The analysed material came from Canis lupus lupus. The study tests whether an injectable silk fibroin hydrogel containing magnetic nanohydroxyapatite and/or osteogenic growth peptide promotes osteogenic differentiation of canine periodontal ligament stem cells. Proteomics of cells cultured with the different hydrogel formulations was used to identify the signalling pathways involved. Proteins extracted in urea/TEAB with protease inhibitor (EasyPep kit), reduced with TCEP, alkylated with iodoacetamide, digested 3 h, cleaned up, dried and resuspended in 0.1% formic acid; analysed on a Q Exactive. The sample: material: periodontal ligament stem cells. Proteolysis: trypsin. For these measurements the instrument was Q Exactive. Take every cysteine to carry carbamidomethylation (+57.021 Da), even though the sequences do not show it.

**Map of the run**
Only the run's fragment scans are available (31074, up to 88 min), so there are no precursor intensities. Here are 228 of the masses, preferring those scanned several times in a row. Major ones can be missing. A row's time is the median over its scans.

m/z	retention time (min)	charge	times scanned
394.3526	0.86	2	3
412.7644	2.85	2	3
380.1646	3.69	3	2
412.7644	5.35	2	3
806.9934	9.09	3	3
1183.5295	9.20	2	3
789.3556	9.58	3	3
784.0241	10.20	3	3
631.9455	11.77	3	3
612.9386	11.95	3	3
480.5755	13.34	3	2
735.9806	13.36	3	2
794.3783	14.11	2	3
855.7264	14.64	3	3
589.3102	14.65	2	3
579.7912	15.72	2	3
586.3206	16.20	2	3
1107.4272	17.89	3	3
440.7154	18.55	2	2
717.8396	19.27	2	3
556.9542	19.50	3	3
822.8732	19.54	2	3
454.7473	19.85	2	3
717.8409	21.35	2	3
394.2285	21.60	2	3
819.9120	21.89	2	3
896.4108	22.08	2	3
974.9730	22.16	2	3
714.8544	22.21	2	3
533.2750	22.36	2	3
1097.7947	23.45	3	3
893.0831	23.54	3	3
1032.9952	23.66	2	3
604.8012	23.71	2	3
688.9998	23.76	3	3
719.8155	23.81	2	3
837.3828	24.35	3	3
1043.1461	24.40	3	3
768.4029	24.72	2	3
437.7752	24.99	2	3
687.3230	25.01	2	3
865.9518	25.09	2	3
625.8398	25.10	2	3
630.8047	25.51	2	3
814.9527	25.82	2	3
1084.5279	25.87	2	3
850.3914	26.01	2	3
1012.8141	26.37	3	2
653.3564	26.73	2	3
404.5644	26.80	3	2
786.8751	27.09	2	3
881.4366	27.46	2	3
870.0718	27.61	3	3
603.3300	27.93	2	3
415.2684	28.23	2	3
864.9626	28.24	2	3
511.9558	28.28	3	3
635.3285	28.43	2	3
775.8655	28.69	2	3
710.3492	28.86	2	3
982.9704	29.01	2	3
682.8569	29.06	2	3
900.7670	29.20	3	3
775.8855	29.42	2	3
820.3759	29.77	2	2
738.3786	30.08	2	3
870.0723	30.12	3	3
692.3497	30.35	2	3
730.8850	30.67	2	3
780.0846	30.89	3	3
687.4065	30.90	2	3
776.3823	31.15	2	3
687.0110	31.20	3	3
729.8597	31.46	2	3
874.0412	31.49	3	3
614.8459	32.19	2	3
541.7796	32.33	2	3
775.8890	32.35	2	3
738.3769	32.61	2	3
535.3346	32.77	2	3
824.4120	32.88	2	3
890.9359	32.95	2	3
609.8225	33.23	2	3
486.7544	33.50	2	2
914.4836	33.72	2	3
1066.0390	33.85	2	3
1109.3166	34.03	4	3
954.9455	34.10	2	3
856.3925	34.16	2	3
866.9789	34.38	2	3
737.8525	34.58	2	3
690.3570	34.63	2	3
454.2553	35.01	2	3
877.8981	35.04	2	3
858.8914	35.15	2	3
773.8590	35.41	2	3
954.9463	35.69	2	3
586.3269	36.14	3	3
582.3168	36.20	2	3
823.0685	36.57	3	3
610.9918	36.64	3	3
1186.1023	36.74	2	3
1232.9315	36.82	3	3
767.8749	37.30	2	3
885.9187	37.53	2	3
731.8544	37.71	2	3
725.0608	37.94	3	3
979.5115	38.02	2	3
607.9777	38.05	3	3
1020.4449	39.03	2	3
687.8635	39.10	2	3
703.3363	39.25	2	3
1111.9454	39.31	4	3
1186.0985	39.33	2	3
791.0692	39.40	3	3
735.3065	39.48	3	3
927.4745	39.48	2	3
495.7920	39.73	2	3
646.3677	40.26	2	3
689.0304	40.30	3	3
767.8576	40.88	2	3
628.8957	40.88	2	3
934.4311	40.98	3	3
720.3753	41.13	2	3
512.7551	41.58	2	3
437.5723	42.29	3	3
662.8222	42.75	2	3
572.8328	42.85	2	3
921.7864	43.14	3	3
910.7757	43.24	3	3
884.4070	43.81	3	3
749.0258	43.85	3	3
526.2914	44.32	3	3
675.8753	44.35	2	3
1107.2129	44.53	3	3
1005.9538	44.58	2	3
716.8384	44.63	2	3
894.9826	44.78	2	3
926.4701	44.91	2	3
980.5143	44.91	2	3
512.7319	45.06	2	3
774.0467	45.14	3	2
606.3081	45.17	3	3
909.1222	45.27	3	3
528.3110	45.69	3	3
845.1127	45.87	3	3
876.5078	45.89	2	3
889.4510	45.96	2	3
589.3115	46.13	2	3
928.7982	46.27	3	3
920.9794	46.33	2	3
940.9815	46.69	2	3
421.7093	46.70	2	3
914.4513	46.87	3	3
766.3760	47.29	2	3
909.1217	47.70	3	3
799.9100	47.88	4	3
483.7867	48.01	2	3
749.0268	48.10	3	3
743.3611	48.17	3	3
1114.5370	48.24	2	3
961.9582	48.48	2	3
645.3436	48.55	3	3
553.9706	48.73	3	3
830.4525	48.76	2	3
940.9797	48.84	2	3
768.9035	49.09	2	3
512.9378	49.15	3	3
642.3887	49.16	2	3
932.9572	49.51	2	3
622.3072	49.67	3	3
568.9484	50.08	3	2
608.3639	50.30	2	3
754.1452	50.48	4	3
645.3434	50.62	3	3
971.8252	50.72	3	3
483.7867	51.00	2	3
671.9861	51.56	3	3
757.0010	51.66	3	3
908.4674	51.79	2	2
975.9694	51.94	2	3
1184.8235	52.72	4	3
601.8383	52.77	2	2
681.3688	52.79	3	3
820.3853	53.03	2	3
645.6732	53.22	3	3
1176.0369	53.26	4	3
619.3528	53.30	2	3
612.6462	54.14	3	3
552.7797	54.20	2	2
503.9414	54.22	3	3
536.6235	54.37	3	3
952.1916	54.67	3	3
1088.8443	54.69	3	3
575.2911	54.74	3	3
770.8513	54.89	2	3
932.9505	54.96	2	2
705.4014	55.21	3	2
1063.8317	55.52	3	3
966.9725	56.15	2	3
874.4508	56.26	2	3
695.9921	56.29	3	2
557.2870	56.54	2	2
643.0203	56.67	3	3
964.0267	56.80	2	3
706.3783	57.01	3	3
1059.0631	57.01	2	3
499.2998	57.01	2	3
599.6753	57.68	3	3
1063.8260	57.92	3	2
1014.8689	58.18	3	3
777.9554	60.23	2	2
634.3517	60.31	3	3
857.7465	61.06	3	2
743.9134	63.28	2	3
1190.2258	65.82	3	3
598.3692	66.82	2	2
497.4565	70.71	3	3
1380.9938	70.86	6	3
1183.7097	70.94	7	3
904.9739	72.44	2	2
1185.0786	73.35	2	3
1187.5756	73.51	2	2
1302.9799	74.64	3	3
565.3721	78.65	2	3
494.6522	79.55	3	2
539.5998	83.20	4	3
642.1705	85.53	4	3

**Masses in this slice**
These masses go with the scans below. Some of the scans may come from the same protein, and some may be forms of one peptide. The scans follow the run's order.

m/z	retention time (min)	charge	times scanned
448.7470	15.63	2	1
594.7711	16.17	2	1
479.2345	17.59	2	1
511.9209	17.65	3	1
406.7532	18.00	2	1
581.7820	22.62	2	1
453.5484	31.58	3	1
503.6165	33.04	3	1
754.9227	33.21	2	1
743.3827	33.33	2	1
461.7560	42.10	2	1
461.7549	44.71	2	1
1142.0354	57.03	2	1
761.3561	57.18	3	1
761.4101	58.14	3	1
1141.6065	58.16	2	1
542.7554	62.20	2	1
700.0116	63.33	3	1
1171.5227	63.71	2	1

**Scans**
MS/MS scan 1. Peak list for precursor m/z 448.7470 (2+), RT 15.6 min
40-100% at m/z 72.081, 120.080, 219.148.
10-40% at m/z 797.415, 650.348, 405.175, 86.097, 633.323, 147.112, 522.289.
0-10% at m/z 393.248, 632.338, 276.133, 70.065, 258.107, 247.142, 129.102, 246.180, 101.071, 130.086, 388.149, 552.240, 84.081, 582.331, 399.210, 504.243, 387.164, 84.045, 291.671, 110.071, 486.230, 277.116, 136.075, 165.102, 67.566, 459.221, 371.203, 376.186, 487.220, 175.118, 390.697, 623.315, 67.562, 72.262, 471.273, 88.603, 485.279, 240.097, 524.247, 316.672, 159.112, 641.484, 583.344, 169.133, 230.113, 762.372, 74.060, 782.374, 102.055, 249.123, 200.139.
First choice: VFQEFVK
Match probability: 99%
Protein: Annexin (ANXA6, A0A8C0S044)
Assigned peaks: {"Imm-V": 72.081, "Imm-F": 120.080, "a2": 219.148, "y6": 797.415, "y5": 650.348, "FQE internal": 405.175, "y5-17": 633.323, "y1": 147.112, "y4": 522.289, "y3": 393.248, "y5-18": 632.338, "FQ internal": 276.133, "QE internal": 258.107, "b2": 247.142, "y1-18": 129.102, "y2": 246.180, "Imm-Q": 101.071, "y1-17": 130.086, "FQEF internal": 552.240, "Imm-K-17": 84.081, "y6^2": 399.210, "b4": 504.243, "FQE-18 internal": 387.164, "Imm-E-18": 84.045, "b4-18": 486.230, "EF internal": 277.116, "EFV internal": 376.186, "b4-17": 487.220, "y6-17^2": 390.697, "QE-18 internal": 240.097, "y5-18^2": 316.672, "QE-28 internal": 230.113, "Imm-E": 102.055, "EF-28 internal": 249.123}

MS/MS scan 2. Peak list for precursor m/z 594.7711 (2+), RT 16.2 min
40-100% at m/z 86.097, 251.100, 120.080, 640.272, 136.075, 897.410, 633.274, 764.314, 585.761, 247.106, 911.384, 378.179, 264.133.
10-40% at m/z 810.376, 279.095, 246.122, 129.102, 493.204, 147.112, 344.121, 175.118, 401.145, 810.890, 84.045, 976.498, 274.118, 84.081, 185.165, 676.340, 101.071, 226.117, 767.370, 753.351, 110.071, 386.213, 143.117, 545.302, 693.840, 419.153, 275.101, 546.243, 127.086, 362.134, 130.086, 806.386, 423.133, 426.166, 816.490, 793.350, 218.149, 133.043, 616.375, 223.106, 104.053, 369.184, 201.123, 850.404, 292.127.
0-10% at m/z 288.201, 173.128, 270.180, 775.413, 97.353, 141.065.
First choice: QYSGIFDCAK
Match probability: 99%
Protein: Mitochondrial adenyl nucleotide antiporter SLC25A24 (A0A8C0MNW1)
Assigned peaks: {"Imm-L/I": 86.097, "YS internal": 251.100, "Imm-F": 120.080, "y5": 640.272, "Imm-Y": 136.075, "y8": 897.410, "p-18^2": 585.761, "y3": 378.179, "a2": 264.133, "y7": 810.376, "y1-18": 129.102, "y4": 493.204, "y1": 147.112, "Imm-Q-17": 84.045, "b2-18": 274.118, "Imm-K-17": 84.081, "a1": 101.071, "y6": 753.351, "b4-17": 419.153, "b2-17": 275.101, "b3-17": 362.134, "y1-17": 130.086, "FDC internal": 423.133, "b7-18": 793.350, "y2": 218.149, "Imm-C(cam)": 133.043, "YS-28 internal": 223.106, "y2-17": 201.123, "b2": 292.127}

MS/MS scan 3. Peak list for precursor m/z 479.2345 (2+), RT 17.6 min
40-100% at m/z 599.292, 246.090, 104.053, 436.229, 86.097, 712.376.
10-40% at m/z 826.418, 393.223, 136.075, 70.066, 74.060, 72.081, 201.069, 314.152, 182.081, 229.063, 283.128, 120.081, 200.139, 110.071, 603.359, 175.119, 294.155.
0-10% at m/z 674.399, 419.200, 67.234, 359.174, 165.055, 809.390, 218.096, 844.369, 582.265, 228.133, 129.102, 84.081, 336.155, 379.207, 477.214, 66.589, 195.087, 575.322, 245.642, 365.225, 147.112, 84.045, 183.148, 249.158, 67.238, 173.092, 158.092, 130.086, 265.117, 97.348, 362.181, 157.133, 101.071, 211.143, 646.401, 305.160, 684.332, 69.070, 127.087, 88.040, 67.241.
First choice: MNIYGGFR
Match probability: 99%
Protein: Mitochondrial adenyl nucleotide antiporter SLC25A24 (A0A8C0MNW1)
Assigned peaks: {"y5": 599.292, "b2": 246.090, "Imm-M": 104.053, "y4": 436.229, "Imm-L/I": 86.097, "y6": 712.376, "y7": 826.418, "Imm-Y": 136.075, "b2-17": 229.063, "Imm-F": 120.081, "NI-28 internal": 200.139, "y1": 175.119, "y4-17": 419.200, "b3": 359.174, "y7-17": 809.390, "a2": 218.096, "y5-17": 582.265, "NI internal": 228.133, "y3": 379.207, "y1-17": 158.092, "y3-17": 362.181, "y2-17": 305.160}

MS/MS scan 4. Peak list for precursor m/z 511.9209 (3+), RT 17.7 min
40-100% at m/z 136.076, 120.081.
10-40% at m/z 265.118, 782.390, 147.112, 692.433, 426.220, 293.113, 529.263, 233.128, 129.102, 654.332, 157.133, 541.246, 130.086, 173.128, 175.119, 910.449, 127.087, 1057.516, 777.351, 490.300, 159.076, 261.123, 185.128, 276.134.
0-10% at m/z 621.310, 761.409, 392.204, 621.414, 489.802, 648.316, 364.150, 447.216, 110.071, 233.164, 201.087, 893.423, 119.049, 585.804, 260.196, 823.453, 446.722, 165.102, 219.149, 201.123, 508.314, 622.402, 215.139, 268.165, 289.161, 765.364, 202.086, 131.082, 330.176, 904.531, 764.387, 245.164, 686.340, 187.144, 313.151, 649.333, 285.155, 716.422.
First choice: YEALFQQLDHNR
Match probability: 99%
Protein: Mitochondrial adenyl nucleotide antiporter SLC25A24 (A0A8C0MNW1)
Assigned peaks: {"Imm-Y": 136.076, "Imm-F": 120.081, "a2": 265.118, "y6": 782.390, "y3": 426.220, "b2": 293.113, "y8^2": 529.263, "y5": 654.332, "AL-28 internal": 157.133, "y4": 541.246, "y1": 175.119, "y7": 910.449, "y8": 1057.516, "AL internal": 185.128, "FQ internal": 276.134, "b3": 364.150, "y7-17^2": 447.216, "Imm-H": 110.071, "EA internal": 201.087, "y7-17": 893.423, "y9^2": 585.804, "y7-18^2": 446.722, "y2": 289.161, "y6-17": 765.364}

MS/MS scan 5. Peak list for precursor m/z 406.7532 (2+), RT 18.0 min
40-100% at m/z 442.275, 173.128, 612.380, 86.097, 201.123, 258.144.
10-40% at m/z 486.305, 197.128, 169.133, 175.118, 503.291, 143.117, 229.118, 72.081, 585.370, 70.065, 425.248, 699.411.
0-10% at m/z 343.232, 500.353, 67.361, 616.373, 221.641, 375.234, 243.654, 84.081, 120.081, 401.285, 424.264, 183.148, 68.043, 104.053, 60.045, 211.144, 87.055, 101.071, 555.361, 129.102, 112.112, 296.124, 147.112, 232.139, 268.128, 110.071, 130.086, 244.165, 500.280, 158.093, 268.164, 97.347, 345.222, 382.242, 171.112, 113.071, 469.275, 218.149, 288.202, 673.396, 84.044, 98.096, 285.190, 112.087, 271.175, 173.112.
First choice: SLGIPLGR
Match probability: 99%
Protein: Mitochondrial adenyl nucleotide antiporter SLC25A24 (A0A8C0MNW1)
Assigned peaks: {"y4": 442.275, "a2": 173.128, "y6": 612.380, "Imm-L/I": 86.097, "b2": 201.123, "b3": 258.144, "y1": 175.118, "LG-28 internal": 143.117, "Imm-P": 70.065, "y4-17": 425.248, "y4^2": 221.641, "y4-18": 424.264, "IP-28 internal": 183.148, "a1": 60.045, "IP internal": 211.144, "y5": 555.361, "y2": 232.139, "y1-17": 158.093, "GIP internal": 268.164, "y3": 345.222, "LG internal": 171.112, "Imm-R-17": 112.087}

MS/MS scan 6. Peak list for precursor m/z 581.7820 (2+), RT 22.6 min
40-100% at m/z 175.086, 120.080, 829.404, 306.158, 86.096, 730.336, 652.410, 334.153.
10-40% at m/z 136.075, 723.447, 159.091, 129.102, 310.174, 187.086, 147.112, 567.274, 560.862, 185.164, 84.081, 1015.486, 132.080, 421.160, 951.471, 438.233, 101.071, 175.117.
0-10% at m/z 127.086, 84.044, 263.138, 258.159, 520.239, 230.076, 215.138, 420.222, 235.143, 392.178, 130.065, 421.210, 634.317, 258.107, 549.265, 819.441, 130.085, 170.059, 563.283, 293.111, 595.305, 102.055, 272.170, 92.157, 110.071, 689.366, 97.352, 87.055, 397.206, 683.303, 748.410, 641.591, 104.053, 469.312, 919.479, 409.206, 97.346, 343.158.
First choice: FWVYEQYK
Match probability: 99%
Protein: Mitochondrial adenyl nucleotide antiporter SLC25A24 (A0A8C0MNW1)
Assigned peaks: {"Imm-F": 120.080, "y6": 829.404, "a2": 306.158, "y5": 730.336, "b2": 334.153, "Imm-Y": 136.075, "Imm-W": 159.091, "y1-18": 129.102, "y2": 310.174, "y1": 147.112, "y4": 567.274, "Imm-K-17": 84.081, "y7": 1015.486, "y3": 438.233, "Imm-Q": 101.071, "Imm-E-18": 84.044, "VY internal": 263.138, "VYEQ internal": 520.239, "y3-18": 420.222, "VY-28 internal": 235.143, "VYE internal": 392.178, "y3-17": 421.210, "EQ internal": 258.107, "y4-18": 549.265, "y1-17": 130.085, "YE internal": 293.111, "Imm-E": 102.055}

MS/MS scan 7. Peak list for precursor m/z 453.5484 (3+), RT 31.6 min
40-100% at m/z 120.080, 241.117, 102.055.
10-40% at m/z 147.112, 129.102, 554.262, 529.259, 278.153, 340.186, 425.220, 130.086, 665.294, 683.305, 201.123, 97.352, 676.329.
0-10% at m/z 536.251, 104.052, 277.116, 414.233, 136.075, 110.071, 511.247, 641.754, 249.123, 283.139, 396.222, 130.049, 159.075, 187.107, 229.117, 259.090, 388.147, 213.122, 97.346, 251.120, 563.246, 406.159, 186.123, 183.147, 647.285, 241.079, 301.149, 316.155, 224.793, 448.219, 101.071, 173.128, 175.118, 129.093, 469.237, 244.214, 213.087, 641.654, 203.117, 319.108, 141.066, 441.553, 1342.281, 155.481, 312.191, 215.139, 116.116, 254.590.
First choice: DGKLDFEEFMK
Match probability: 99%
Protein: Mitochondrial adenyl nucleotide antiporter SLC25A24 (A0A8C0MNW1)
Assigned peaks: {"Imm-F": 120.080, "Imm-E": 102.055, "y1": 147.112, "y1-18": 129.102, "y4": 554.262, "b5": 529.259, "y2": 278.153, "y3": 425.220, "y1-17": 130.086, "y5-18": 665.294, "y5": 683.305, "LD-28 internal": 201.123, "b6": 676.329, "y4-18": 536.251, "Imm-M": 104.052, "FE internal": 277.116, "b4": 414.233, "b5-18": 511.247, "FE-28 internal": 249.123, "b3-18": 283.139, "b4-18": 396.222, "LD internal": 229.117, "EE internal": 259.090, "FEE-18 internal": 388.147, "FEE internal": 406.159, "GK internal": 186.123, "EE-18 internal": 241.079, "b3": 301.149}

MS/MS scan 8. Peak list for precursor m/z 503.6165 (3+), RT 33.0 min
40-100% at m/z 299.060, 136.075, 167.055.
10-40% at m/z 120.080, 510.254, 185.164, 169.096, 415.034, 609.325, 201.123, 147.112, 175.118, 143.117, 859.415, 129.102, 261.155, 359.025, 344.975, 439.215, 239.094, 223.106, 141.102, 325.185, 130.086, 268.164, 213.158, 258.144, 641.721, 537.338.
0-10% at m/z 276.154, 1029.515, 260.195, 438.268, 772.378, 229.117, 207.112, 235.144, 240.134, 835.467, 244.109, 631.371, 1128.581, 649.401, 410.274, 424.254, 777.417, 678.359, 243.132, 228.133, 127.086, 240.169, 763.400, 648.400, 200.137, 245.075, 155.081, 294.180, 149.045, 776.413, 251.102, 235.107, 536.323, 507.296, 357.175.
First choice: VLPAVGISYVAYEK
Match probability: 99%
Protein: Mitochondrial adenyl nucleotide antiporter SLC25A24 (A0A8C0MNW1)
Assigned peaks: {"Imm-Y": 136.075, "y4": 510.254, "a2": 185.164, "y5": 609.325, "y1": 147.112, "y7": 859.415, "y1-18": 129.102, "y3": 439.215, "PAVG internal": 325.185, "y1-17": 130.086, "PAV internal": 268.164, "b2": 213.158, "y2-18": 258.144, "b6": 537.338, "y2": 276.154, "y9": 1029.515, "PAVGI internal": 438.268, "y6": 772.378, "y10": 1128.581, "AVG internal": 228.133}

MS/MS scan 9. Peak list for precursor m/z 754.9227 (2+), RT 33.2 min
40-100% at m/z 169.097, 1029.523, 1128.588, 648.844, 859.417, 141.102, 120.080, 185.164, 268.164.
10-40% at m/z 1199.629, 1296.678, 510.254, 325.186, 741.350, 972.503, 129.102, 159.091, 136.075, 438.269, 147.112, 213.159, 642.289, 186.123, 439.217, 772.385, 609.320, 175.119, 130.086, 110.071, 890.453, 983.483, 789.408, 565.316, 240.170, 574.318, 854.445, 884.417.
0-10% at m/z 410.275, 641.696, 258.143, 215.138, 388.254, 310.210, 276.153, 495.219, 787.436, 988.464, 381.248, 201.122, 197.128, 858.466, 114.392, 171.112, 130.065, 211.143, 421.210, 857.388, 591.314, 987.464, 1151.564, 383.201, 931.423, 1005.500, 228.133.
Same neutral mass as scan 8, in a different charge state and at about the same time. Recurring here: that scan's y2, y3, y4, y5, y6, y7, y9 and y10.
First choice: VLPAVGISYVAYEK
Match probability: 99%
Protein: Mitochondrial adenyl nucleotide antiporter SLC25A24 (A0A8C0MNW1)
Assigned peaks: {"PA internal": 169.097, "y9": 1029.523, "y10": 1128.588, "y12^2": 648.844, "y7": 859.417, "PA-28 internal": 141.102, "a2": 185.164, "PAV internal": 268.164, "y11": 1199.629, "y12": 1296.678, "y4": 510.254, "PAVG internal": 325.186, "y8": 972.503, "y1-18": 129.102, "Imm-Y": 136.075, "PAVGI internal": 438.269, "y1": 147.112, "b2": 213.159, "y3": 439.217, "y6": 772.385, "y5": 609.320, "y1-17": 130.086, "y2-18": 258.143, "b3": 310.210, "y2": 276.153, "b4": 381.248, "IS internal": 201.122, "AV internal": 171.112, "LP internal": 211.143, "y3-18": 421.210, "y5-18": 591.314, "AVG internal": 228.133}

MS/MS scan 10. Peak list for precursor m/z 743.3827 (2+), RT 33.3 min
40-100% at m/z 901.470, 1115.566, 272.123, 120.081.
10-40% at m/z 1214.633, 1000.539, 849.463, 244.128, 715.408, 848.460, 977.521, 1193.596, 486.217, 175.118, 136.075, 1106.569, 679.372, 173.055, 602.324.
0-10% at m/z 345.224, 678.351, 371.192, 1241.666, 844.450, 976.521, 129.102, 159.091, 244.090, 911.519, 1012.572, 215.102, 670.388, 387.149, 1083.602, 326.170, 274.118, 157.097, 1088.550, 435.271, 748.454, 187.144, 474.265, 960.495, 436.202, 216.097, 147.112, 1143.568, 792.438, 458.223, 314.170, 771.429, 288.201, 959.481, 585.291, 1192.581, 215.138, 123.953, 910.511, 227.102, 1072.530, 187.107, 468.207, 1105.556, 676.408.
First choice: DGVVDVGELQEGLR
Match probability: 99%
Protein: Mitochondrial adenyl nucleotide antiporter SLC25A24 (A0A8C0MNW1)
Assigned peaks: {"y8": 901.470, "y10": 1115.566, "b3": 272.123, "y11": 1214.633, "y9": 1000.539, "a3": 244.128, "y6": 715.408, "b5": 486.217, "y1": 175.118, "b2": 173.055, "y5": 602.324, "y3": 345.224, "b4": 371.192, "y7": 844.450, "GV-28 internal": 129.102, "VD internal": 215.102, "GV internal": 157.097, "y4": 474.265, "a5": 458.223, "VVD internal": 314.170, "y2": 288.201, "b6": 585.291, "VD-28 internal": 187.107, "b5-18": 468.207}
Probable co-eluting peptide: GSFSEQGINEFLR/2 at m/z 742.36, with y3 435.271, y5 678.351, y7 848.460, y8 976.521, y9 1105.556

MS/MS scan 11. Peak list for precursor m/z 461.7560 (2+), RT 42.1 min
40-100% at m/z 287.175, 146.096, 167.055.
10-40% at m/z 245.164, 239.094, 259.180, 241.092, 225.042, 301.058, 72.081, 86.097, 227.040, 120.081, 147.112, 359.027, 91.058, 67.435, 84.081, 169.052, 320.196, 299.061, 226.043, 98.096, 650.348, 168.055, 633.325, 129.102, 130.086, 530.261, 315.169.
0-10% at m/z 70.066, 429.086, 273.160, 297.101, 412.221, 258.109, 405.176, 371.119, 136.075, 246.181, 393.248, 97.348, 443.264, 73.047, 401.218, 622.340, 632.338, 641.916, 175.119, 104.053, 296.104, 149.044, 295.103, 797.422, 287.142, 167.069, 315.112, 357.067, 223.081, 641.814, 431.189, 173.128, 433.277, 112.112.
Against scan 1, this peptide measures about 26.02 Da heavier. Shared peaks include that scan's y1, y2, y3, y5 and y6. Moved by the same mass: that scan's b2 to 273.160, b4 to 530.261.
First choice: (+26)-VFQEFVK
Match probability: 75%
Other possibilities: another sequence or form 25%
Protein: Annexin (ANXA6, A0A8C0S044), if the peptide is right
Assigned peaks: {"a2": 245.164, "Imm-V": 72.081, "Imm-F": 120.081, "y1": 147.112, "Imm-K-17": 84.081, "a1": 98.096, "y5": 650.348, "y5-17": 633.325, "y1-18": 129.102, "y1-17": 130.086, "b4": 530.261, "b2": 273.160, "FQE internal": 405.176, "y2": 246.181, "y3": 393.248, "b3": 401.218, "y5-18": 632.338, "y6": 797.422}

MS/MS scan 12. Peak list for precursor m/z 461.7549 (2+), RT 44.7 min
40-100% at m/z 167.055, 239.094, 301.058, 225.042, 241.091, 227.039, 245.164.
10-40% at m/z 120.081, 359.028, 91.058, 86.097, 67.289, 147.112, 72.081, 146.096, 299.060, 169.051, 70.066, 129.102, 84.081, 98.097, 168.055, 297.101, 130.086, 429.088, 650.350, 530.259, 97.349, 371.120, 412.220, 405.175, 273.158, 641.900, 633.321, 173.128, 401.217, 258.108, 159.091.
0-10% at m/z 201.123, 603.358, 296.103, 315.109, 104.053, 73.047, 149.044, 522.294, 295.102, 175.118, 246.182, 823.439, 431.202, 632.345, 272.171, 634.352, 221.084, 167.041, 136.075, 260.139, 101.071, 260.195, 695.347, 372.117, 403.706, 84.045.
First choice: unidentified

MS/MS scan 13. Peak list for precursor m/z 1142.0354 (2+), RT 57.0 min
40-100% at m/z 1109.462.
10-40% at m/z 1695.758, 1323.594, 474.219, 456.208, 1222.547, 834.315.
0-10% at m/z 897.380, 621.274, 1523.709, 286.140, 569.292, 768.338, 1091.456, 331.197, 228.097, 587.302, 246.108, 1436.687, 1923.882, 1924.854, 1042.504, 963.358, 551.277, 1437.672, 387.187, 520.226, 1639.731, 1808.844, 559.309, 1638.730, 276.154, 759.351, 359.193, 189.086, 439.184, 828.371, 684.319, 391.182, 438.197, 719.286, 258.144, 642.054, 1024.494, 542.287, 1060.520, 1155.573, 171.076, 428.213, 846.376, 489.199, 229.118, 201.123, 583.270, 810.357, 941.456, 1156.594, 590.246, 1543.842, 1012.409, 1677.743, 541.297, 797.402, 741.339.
First choice: STGIDIGDSLTIPDEFTEDEK with an M+1 precursor
Match probability: 99%
Protein: Mitochondrial adenyl nucleotide antiporter SLC25A24 (A0A8C0MNW1)
Assigned peaks: {"y9": 1109.462, "y15": 1695.758, "y11": 1323.594, "b5": 474.219, "b5-18": 456.208, "y10": 1222.547, "y7": 897.380, "y5": 621.274, "y13": 1523.709, "GID internal": 286.140, "b6-18": 569.292, "y6": 768.338, "y9-18": 1091.456, "a4": 331.197, "b3-18": 228.097, "b6": 587.302, "b3": 246.108, "y12": 1436.687, "y17": 1923.882, "b11-18": 1042.504, "TGID internal": 387.187, "y4": 520.226, "y14 isotope": 1639.731, "y16": 1808.844, "a6": 559.309, "y14": 1638.730, "y2": 276.154, "b8": 759.351, "b4": 359.193, "b2": 189.086, "b9-18": 828.371, "y3": 391.182, "PDEFTE internal": 719.286, "y2-18": 258.144, "b11": 1060.520, "b2-18": 171.076, "b9": 846.376, "PDEF internal": 489.199, "ID internal": 229.118, "SL internal": 201.123, "b10-18": 941.456, "PDEFT internal": 590.246, "y8": 1012.409, "y15-18": 1677.743, "b8-18": 741.339}

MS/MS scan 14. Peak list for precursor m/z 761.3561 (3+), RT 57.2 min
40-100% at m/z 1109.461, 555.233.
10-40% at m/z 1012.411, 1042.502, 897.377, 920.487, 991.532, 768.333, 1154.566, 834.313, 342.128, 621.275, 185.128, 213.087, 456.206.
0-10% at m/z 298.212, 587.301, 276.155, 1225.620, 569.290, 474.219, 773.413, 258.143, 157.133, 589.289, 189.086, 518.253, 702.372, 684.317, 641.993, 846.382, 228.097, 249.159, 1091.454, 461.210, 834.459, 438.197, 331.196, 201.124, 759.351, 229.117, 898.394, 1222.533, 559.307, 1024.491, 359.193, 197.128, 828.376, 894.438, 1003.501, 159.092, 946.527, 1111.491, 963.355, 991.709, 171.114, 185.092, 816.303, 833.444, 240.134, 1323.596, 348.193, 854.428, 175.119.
First choice: STGIDIGDSLTIPDEFTEDEK
Match probability: 99%
Protein: Mitochondrial adenyl nucleotide antiporter SLC25A24 (A0A8C0MNW1)
Assigned peaks: {"y9": 1109.461, "y9^2": 555.233, "y8": 1012.411, "b11-18": 1042.502, "y7": 897.377, "y6": 768.333, "PDE internal": 342.128, "y5": 621.275, "PD internal": 213.087, "b5-18": 456.206, "b6": 587.301, "y2": 276.155, "b6-18": 569.290, "b5": 474.219, "y2-18": 258.143, "b2": 189.086, "b9": 846.382, "b3-18": 228.097, "y9-18": 1091.454, "a4": 331.196, "SL internal": 201.124, "b8": 759.351, "ID internal": 229.117, "y10": 1222.533, "a6": 559.307, "b4": 359.193, "b9-18": 828.376, "GI internal": 171.114, "PD-28 internal": 185.092, "y11": 1323.596}

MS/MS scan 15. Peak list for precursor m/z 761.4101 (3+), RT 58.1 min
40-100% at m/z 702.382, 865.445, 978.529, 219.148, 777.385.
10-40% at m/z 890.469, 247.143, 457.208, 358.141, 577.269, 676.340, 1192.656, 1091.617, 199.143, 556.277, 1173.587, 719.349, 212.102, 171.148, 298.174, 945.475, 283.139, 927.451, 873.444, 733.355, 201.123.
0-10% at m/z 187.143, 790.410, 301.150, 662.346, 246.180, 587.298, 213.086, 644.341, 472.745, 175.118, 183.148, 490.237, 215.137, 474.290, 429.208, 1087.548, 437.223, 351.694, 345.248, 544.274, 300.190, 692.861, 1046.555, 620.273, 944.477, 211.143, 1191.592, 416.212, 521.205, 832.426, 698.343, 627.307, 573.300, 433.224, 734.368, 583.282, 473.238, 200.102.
First choice: FVSGSLAGATAQTIIYPMEVVK
Match probability: 99%
Protein: Mitochondrial adenyl nucleotide antiporter SLC25A24 (A0A8C0MNW1)
Assigned peaks: {"y6": 702.382, "y7": 865.445, "y8": 978.529, "a2": 219.148, "b2": 247.143, "PMEV internal": 457.208, "PME internal": 358.141, "y10": 1192.656, "y9": 1091.617, "PMEVV internal": 556.277, "b13-18": 1173.587, "TAQ-18 internal": 283.139, "b10-18": 873.444, "SL internal": 201.123, "TI-28 internal": 187.143, "b9": 790.410, "TAQ internal": 301.150, "b7": 662.346, "y2": 246.180, "b7-18": 644.341, "TI internal": 215.137, "y4": 474.290, "y6^2": 351.694, "y3": 345.248, "b11-18": 944.477, "b13": 1191.592, "YPME internal": 521.205, "b6-18": 573.300, "y7^2": 433.224, "AQ internal": 200.102}
Probable co-eluting peptide: VVTPLSPPTNLHLEANPDTGVLTVSWER/4 at m/z 761.40, with y1 175.118, b2 199.143, b3 300.190, y3 490.237, y4 577.269, y5 676.340, y6 777.385, y7 890.469, y9 1046.555

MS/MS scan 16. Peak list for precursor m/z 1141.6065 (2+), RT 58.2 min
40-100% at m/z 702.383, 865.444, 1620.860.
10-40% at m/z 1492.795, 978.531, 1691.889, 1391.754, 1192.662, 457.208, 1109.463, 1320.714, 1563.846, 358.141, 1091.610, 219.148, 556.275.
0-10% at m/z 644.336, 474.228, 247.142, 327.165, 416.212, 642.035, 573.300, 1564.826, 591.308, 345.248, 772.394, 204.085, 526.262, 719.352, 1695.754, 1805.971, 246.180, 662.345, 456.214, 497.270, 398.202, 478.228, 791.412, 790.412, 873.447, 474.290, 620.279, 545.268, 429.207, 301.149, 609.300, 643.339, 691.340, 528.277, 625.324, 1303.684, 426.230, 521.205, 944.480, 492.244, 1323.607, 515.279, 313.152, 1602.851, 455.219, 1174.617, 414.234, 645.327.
Same neutral mass as scan 15, at another charge and at about the same time. Recurring here: that scan's y2, y3, y4, y6, y7, y8, y9 and y10.
First choice: FVSGSLAGATAQTIIYPMEVVK
Match probability: 99%
Protein: Mitochondrial adenyl nucleotide antiporter SLC25A24 (A0A8C0MNW1)
Assigned peaks: {"y6": 702.383, "y7": 865.444, "y15": 1620.860, "y13": 1492.795, "y8": 978.531, "y16": 1691.889, "y12": 1391.754, "y10": 1192.662, "PMEV internal": 457.208, "y11": 1320.714, "y14": 1563.846, "PME internal": 358.141, "y9": 1091.610, "a2": 219.148, "PMEVV internal": 556.275, "b7-18": 644.336, "b2": 247.142, "b6-18": 573.300, "b6": 591.308, "y3": 345.248, "b9-18": 772.394, "y2": 246.180, "b7": 662.345, "b5": 478.228, "b9 isotope": 791.412, "b9": 790.412, "b10-18": 873.447, "y4": 474.290, "TAQ internal": 301.149, "y11-17": 1303.684, "YPME internal": 521.205, "b11-18": 944.480, "y15-18": 1602.851, "AQTI internal": 414.234}

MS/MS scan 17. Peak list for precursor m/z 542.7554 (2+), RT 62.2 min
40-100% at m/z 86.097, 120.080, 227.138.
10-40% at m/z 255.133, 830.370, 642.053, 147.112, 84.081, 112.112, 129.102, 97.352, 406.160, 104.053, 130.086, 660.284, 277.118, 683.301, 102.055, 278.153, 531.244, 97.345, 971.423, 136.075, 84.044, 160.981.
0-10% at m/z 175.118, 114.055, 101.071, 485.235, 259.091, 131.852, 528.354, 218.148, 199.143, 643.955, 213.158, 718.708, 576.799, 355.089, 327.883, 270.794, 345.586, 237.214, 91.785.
Relative to scan 7, this peptide measures about 274.13 Da lighter. The peaks in common include scan 7's y1, y2 and y5. Shifted by that mass: that scan's b5 to 255.133 (b2 here).
First choice: (+26)-LDFEEFMK
Match probability: 85%
Other possibilities: another sequence or form 15%
Protein: Mitochondrial adenyl nucleotide antiporter SLC25A24 (A0A8C0MNW1)
Assigned peaks: {"Imm-L/I": 86.097, "Imm-F": 120.080, "a2": 227.138, "b2": 255.133, "y6": 830.370, "y1": 147.112, "Imm-K-17": 84.081, "a1": 112.112, "y1-18": 129.102, "FEE internal": 406.160, "Imm-M": 104.053, "y1-17": 130.086, "b5": 660.284, "FE internal": 277.118, "y5": 683.301, "Imm-E": 102.055, "y2": 278.153, "b4": 531.244, "Imm-E-18": 84.044, "EE internal": 259.091}

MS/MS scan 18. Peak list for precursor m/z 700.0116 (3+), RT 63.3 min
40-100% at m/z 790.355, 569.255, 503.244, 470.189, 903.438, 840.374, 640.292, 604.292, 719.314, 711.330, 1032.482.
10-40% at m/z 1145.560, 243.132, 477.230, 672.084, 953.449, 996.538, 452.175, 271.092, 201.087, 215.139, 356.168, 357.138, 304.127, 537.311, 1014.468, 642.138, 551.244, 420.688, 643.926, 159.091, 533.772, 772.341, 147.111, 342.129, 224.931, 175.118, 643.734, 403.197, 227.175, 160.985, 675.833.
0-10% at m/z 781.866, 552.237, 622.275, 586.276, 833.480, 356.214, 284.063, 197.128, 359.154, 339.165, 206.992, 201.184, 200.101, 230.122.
First choice: (+26)-EDAQVAAEILEIADTPSGDK
Match probability: 90%
Protein: Annexin (ANXA6, A0A8C0S044)
Assigned peaks: {"y8": 790.355, "b5": 569.255, "y5": 503.244, "b4": 470.189, "y9": 903.438, "b8": 840.374, "b6": 640.292, "y6": 604.292, "y7": 719.314, "b7": 711.330, "y10": 1032.482, "y11": 1145.560, "EI internal": 243.132, "b9": 953.449, "b4-18": 452.175, "b2": 271.092, "AE internal": 201.087, "EI-28 internal": 215.139, "PSGD internal": 357.138, "y10-18": 1014.468, "b5-18": 551.244, "y8-18": 772.341, "y1": 147.111, "b3": 342.129, "IL internal": 227.175, "b6-18": 622.275, "y6-18": 586.276, "EIL internal": 356.214, "AQ internal": 200.101}

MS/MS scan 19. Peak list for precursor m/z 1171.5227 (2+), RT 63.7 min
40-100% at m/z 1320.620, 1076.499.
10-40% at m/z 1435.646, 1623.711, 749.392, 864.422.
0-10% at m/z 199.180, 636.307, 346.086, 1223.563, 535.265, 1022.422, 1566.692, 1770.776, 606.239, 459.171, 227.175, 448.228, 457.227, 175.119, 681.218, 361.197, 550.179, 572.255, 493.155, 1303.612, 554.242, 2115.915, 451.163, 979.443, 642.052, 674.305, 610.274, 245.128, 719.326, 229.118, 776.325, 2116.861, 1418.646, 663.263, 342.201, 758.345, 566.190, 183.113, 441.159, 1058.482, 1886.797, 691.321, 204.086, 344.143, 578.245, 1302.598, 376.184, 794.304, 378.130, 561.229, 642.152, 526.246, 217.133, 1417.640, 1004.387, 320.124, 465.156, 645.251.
First choice: LLDDDFGMDPFPDDLTSSWR
Match probability: 99%
Protein: Heat shock protein beta-8 (HSPB8, Q8MJ36)
Assigned peaks: {"y11": 1320.620, "y9": 1076.499, "y12": 1435.646, "y14": 1623.711, "y6": 749.392, "y7": 864.422, "a2": 199.180, "y5": 636.307, "DDD internal": 346.086, "y10": 1223.563, "y4": 535.265, "b9": 1022.422, "y13": 1566.692, "y15": 1770.776, "LDDD internal": 459.171, "b2": 227.175, "y3": 448.228, "b4": 457.227, "y1": 175.119, "y2": 361.197, "b5": 572.255, "DDDF internal": 493.155, "b5-18": 554.242, "DFGM internal": 451.163, "y8": 979.443, "PF internal": 245.128, "b6": 719.326, "LD internal": 229.118, "y12-18 isotope": 1418.646, "b3": 342.201, "y9-18": 1058.482, "LDD internal": 344.143, "y11-18": 1302.598, "DDF internal": 378.130, "PF-28 internal": 217.133, "y12-18": 1417.640, "DFG internal": 320.124}

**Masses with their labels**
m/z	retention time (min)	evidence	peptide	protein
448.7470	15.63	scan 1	VFQEFVK	ANXA6
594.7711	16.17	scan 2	QYSGIFDCAK	Mitochondrial adenyl nucleotide antiporter SLC25A24 (A0A8C0MNW1)
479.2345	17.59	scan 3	MNIYGGFR	Mitochondrial adenyl nucleotide antiporter SLC25A24 (A0A8C0MNW1)
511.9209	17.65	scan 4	YEALFQQLDHNR	Mitochondrial adenyl nucleotide antiporter SLC25A24 (A0A8C0MNW1)
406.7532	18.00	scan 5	SLGIPLGR	Mitochondrial adenyl nucleotide antiporter SLC25A24 (A0A8C0MNW1)
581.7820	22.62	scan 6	FWVYEQYK	Mitochondrial adenyl nucleotide antiporter SLC25A24 (A0A8C0MNW1)
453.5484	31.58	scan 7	DGKLDFEEFMK	Mitochondrial adenyl nucleotide antiporter SLC25A24 (A0A8C0MNW1)
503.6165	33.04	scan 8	VLPAVGISYVAYEK	Mitochondrial adenyl nucleotide antiporter SLC25A24 (A0A8C0MNW1)
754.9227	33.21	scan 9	VLPAVGISYVAYEK	Mitochondrial adenyl nucleotide antiporter SLC25A24 (A0A8C0MNW1)
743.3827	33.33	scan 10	DGVVDVGELQEGLR	Mitochondrial adenyl nucleotide antiporter SLC25A24 (A0A8C0MNW1)
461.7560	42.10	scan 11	(+26)-VFQEFVK (uncertain)	ANXA6, if the peptide is right
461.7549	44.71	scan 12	unlabelled	-
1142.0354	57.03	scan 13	STGIDIGDSLTIPDEFTEDEK with an M+1 precursor	Mitochondrial adenyl nucleotide antiporter SLC25A24 (A0A8C0MNW1)
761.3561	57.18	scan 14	STGIDIGDSLTIPDEFTEDEK	Mitochondrial adenyl nucleotide antiporter SLC25A24 (A0A8C0MNW1)
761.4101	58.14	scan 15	FVSGSLAGATAQTIIYPMEVVK	Mitochondrial adenyl nucleotide antiporter SLC25A24 (A0A8C0MNW1)
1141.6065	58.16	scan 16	FVSGSLAGATAQTIIYPMEVVK	Mitochondrial adenyl nucleotide antiporter SLC25A24 (A0A8C0MNW1)
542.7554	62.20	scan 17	(+26)-LDFEEFMK	Mitochondrial adenyl nucleotide antiporter SLC25A24 (A0A8C0MNW1)
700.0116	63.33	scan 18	(+26)-EDAQVAAEILEIADTPSGDK	ANXA6
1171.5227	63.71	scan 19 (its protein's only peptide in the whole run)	LLDDDFGMDPFPDDLTSSWR	HSPB8 (rests on one peptide)

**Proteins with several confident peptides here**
- Scans 1 and 18: 2 peptides of Annexin (ANXA6, A0A8C0S044). These scans cover residues 524-543 and 565-571 of its 678 residues. Scan 11 may belong here too.
- Scans 2, 3, 4, 5, 6, 7, 8, 9, 10, 13, 14, 15, 16 and 17: 11 peptides of Mitochondrial adenyl nucleotide antiporter SLC25A24 (A0A8C0MNW1). These scans cover residues 214-247, 262-272, 359-379, 422-429, 459-466, 482-503, 513-522 and 644-657 of its 667 residues.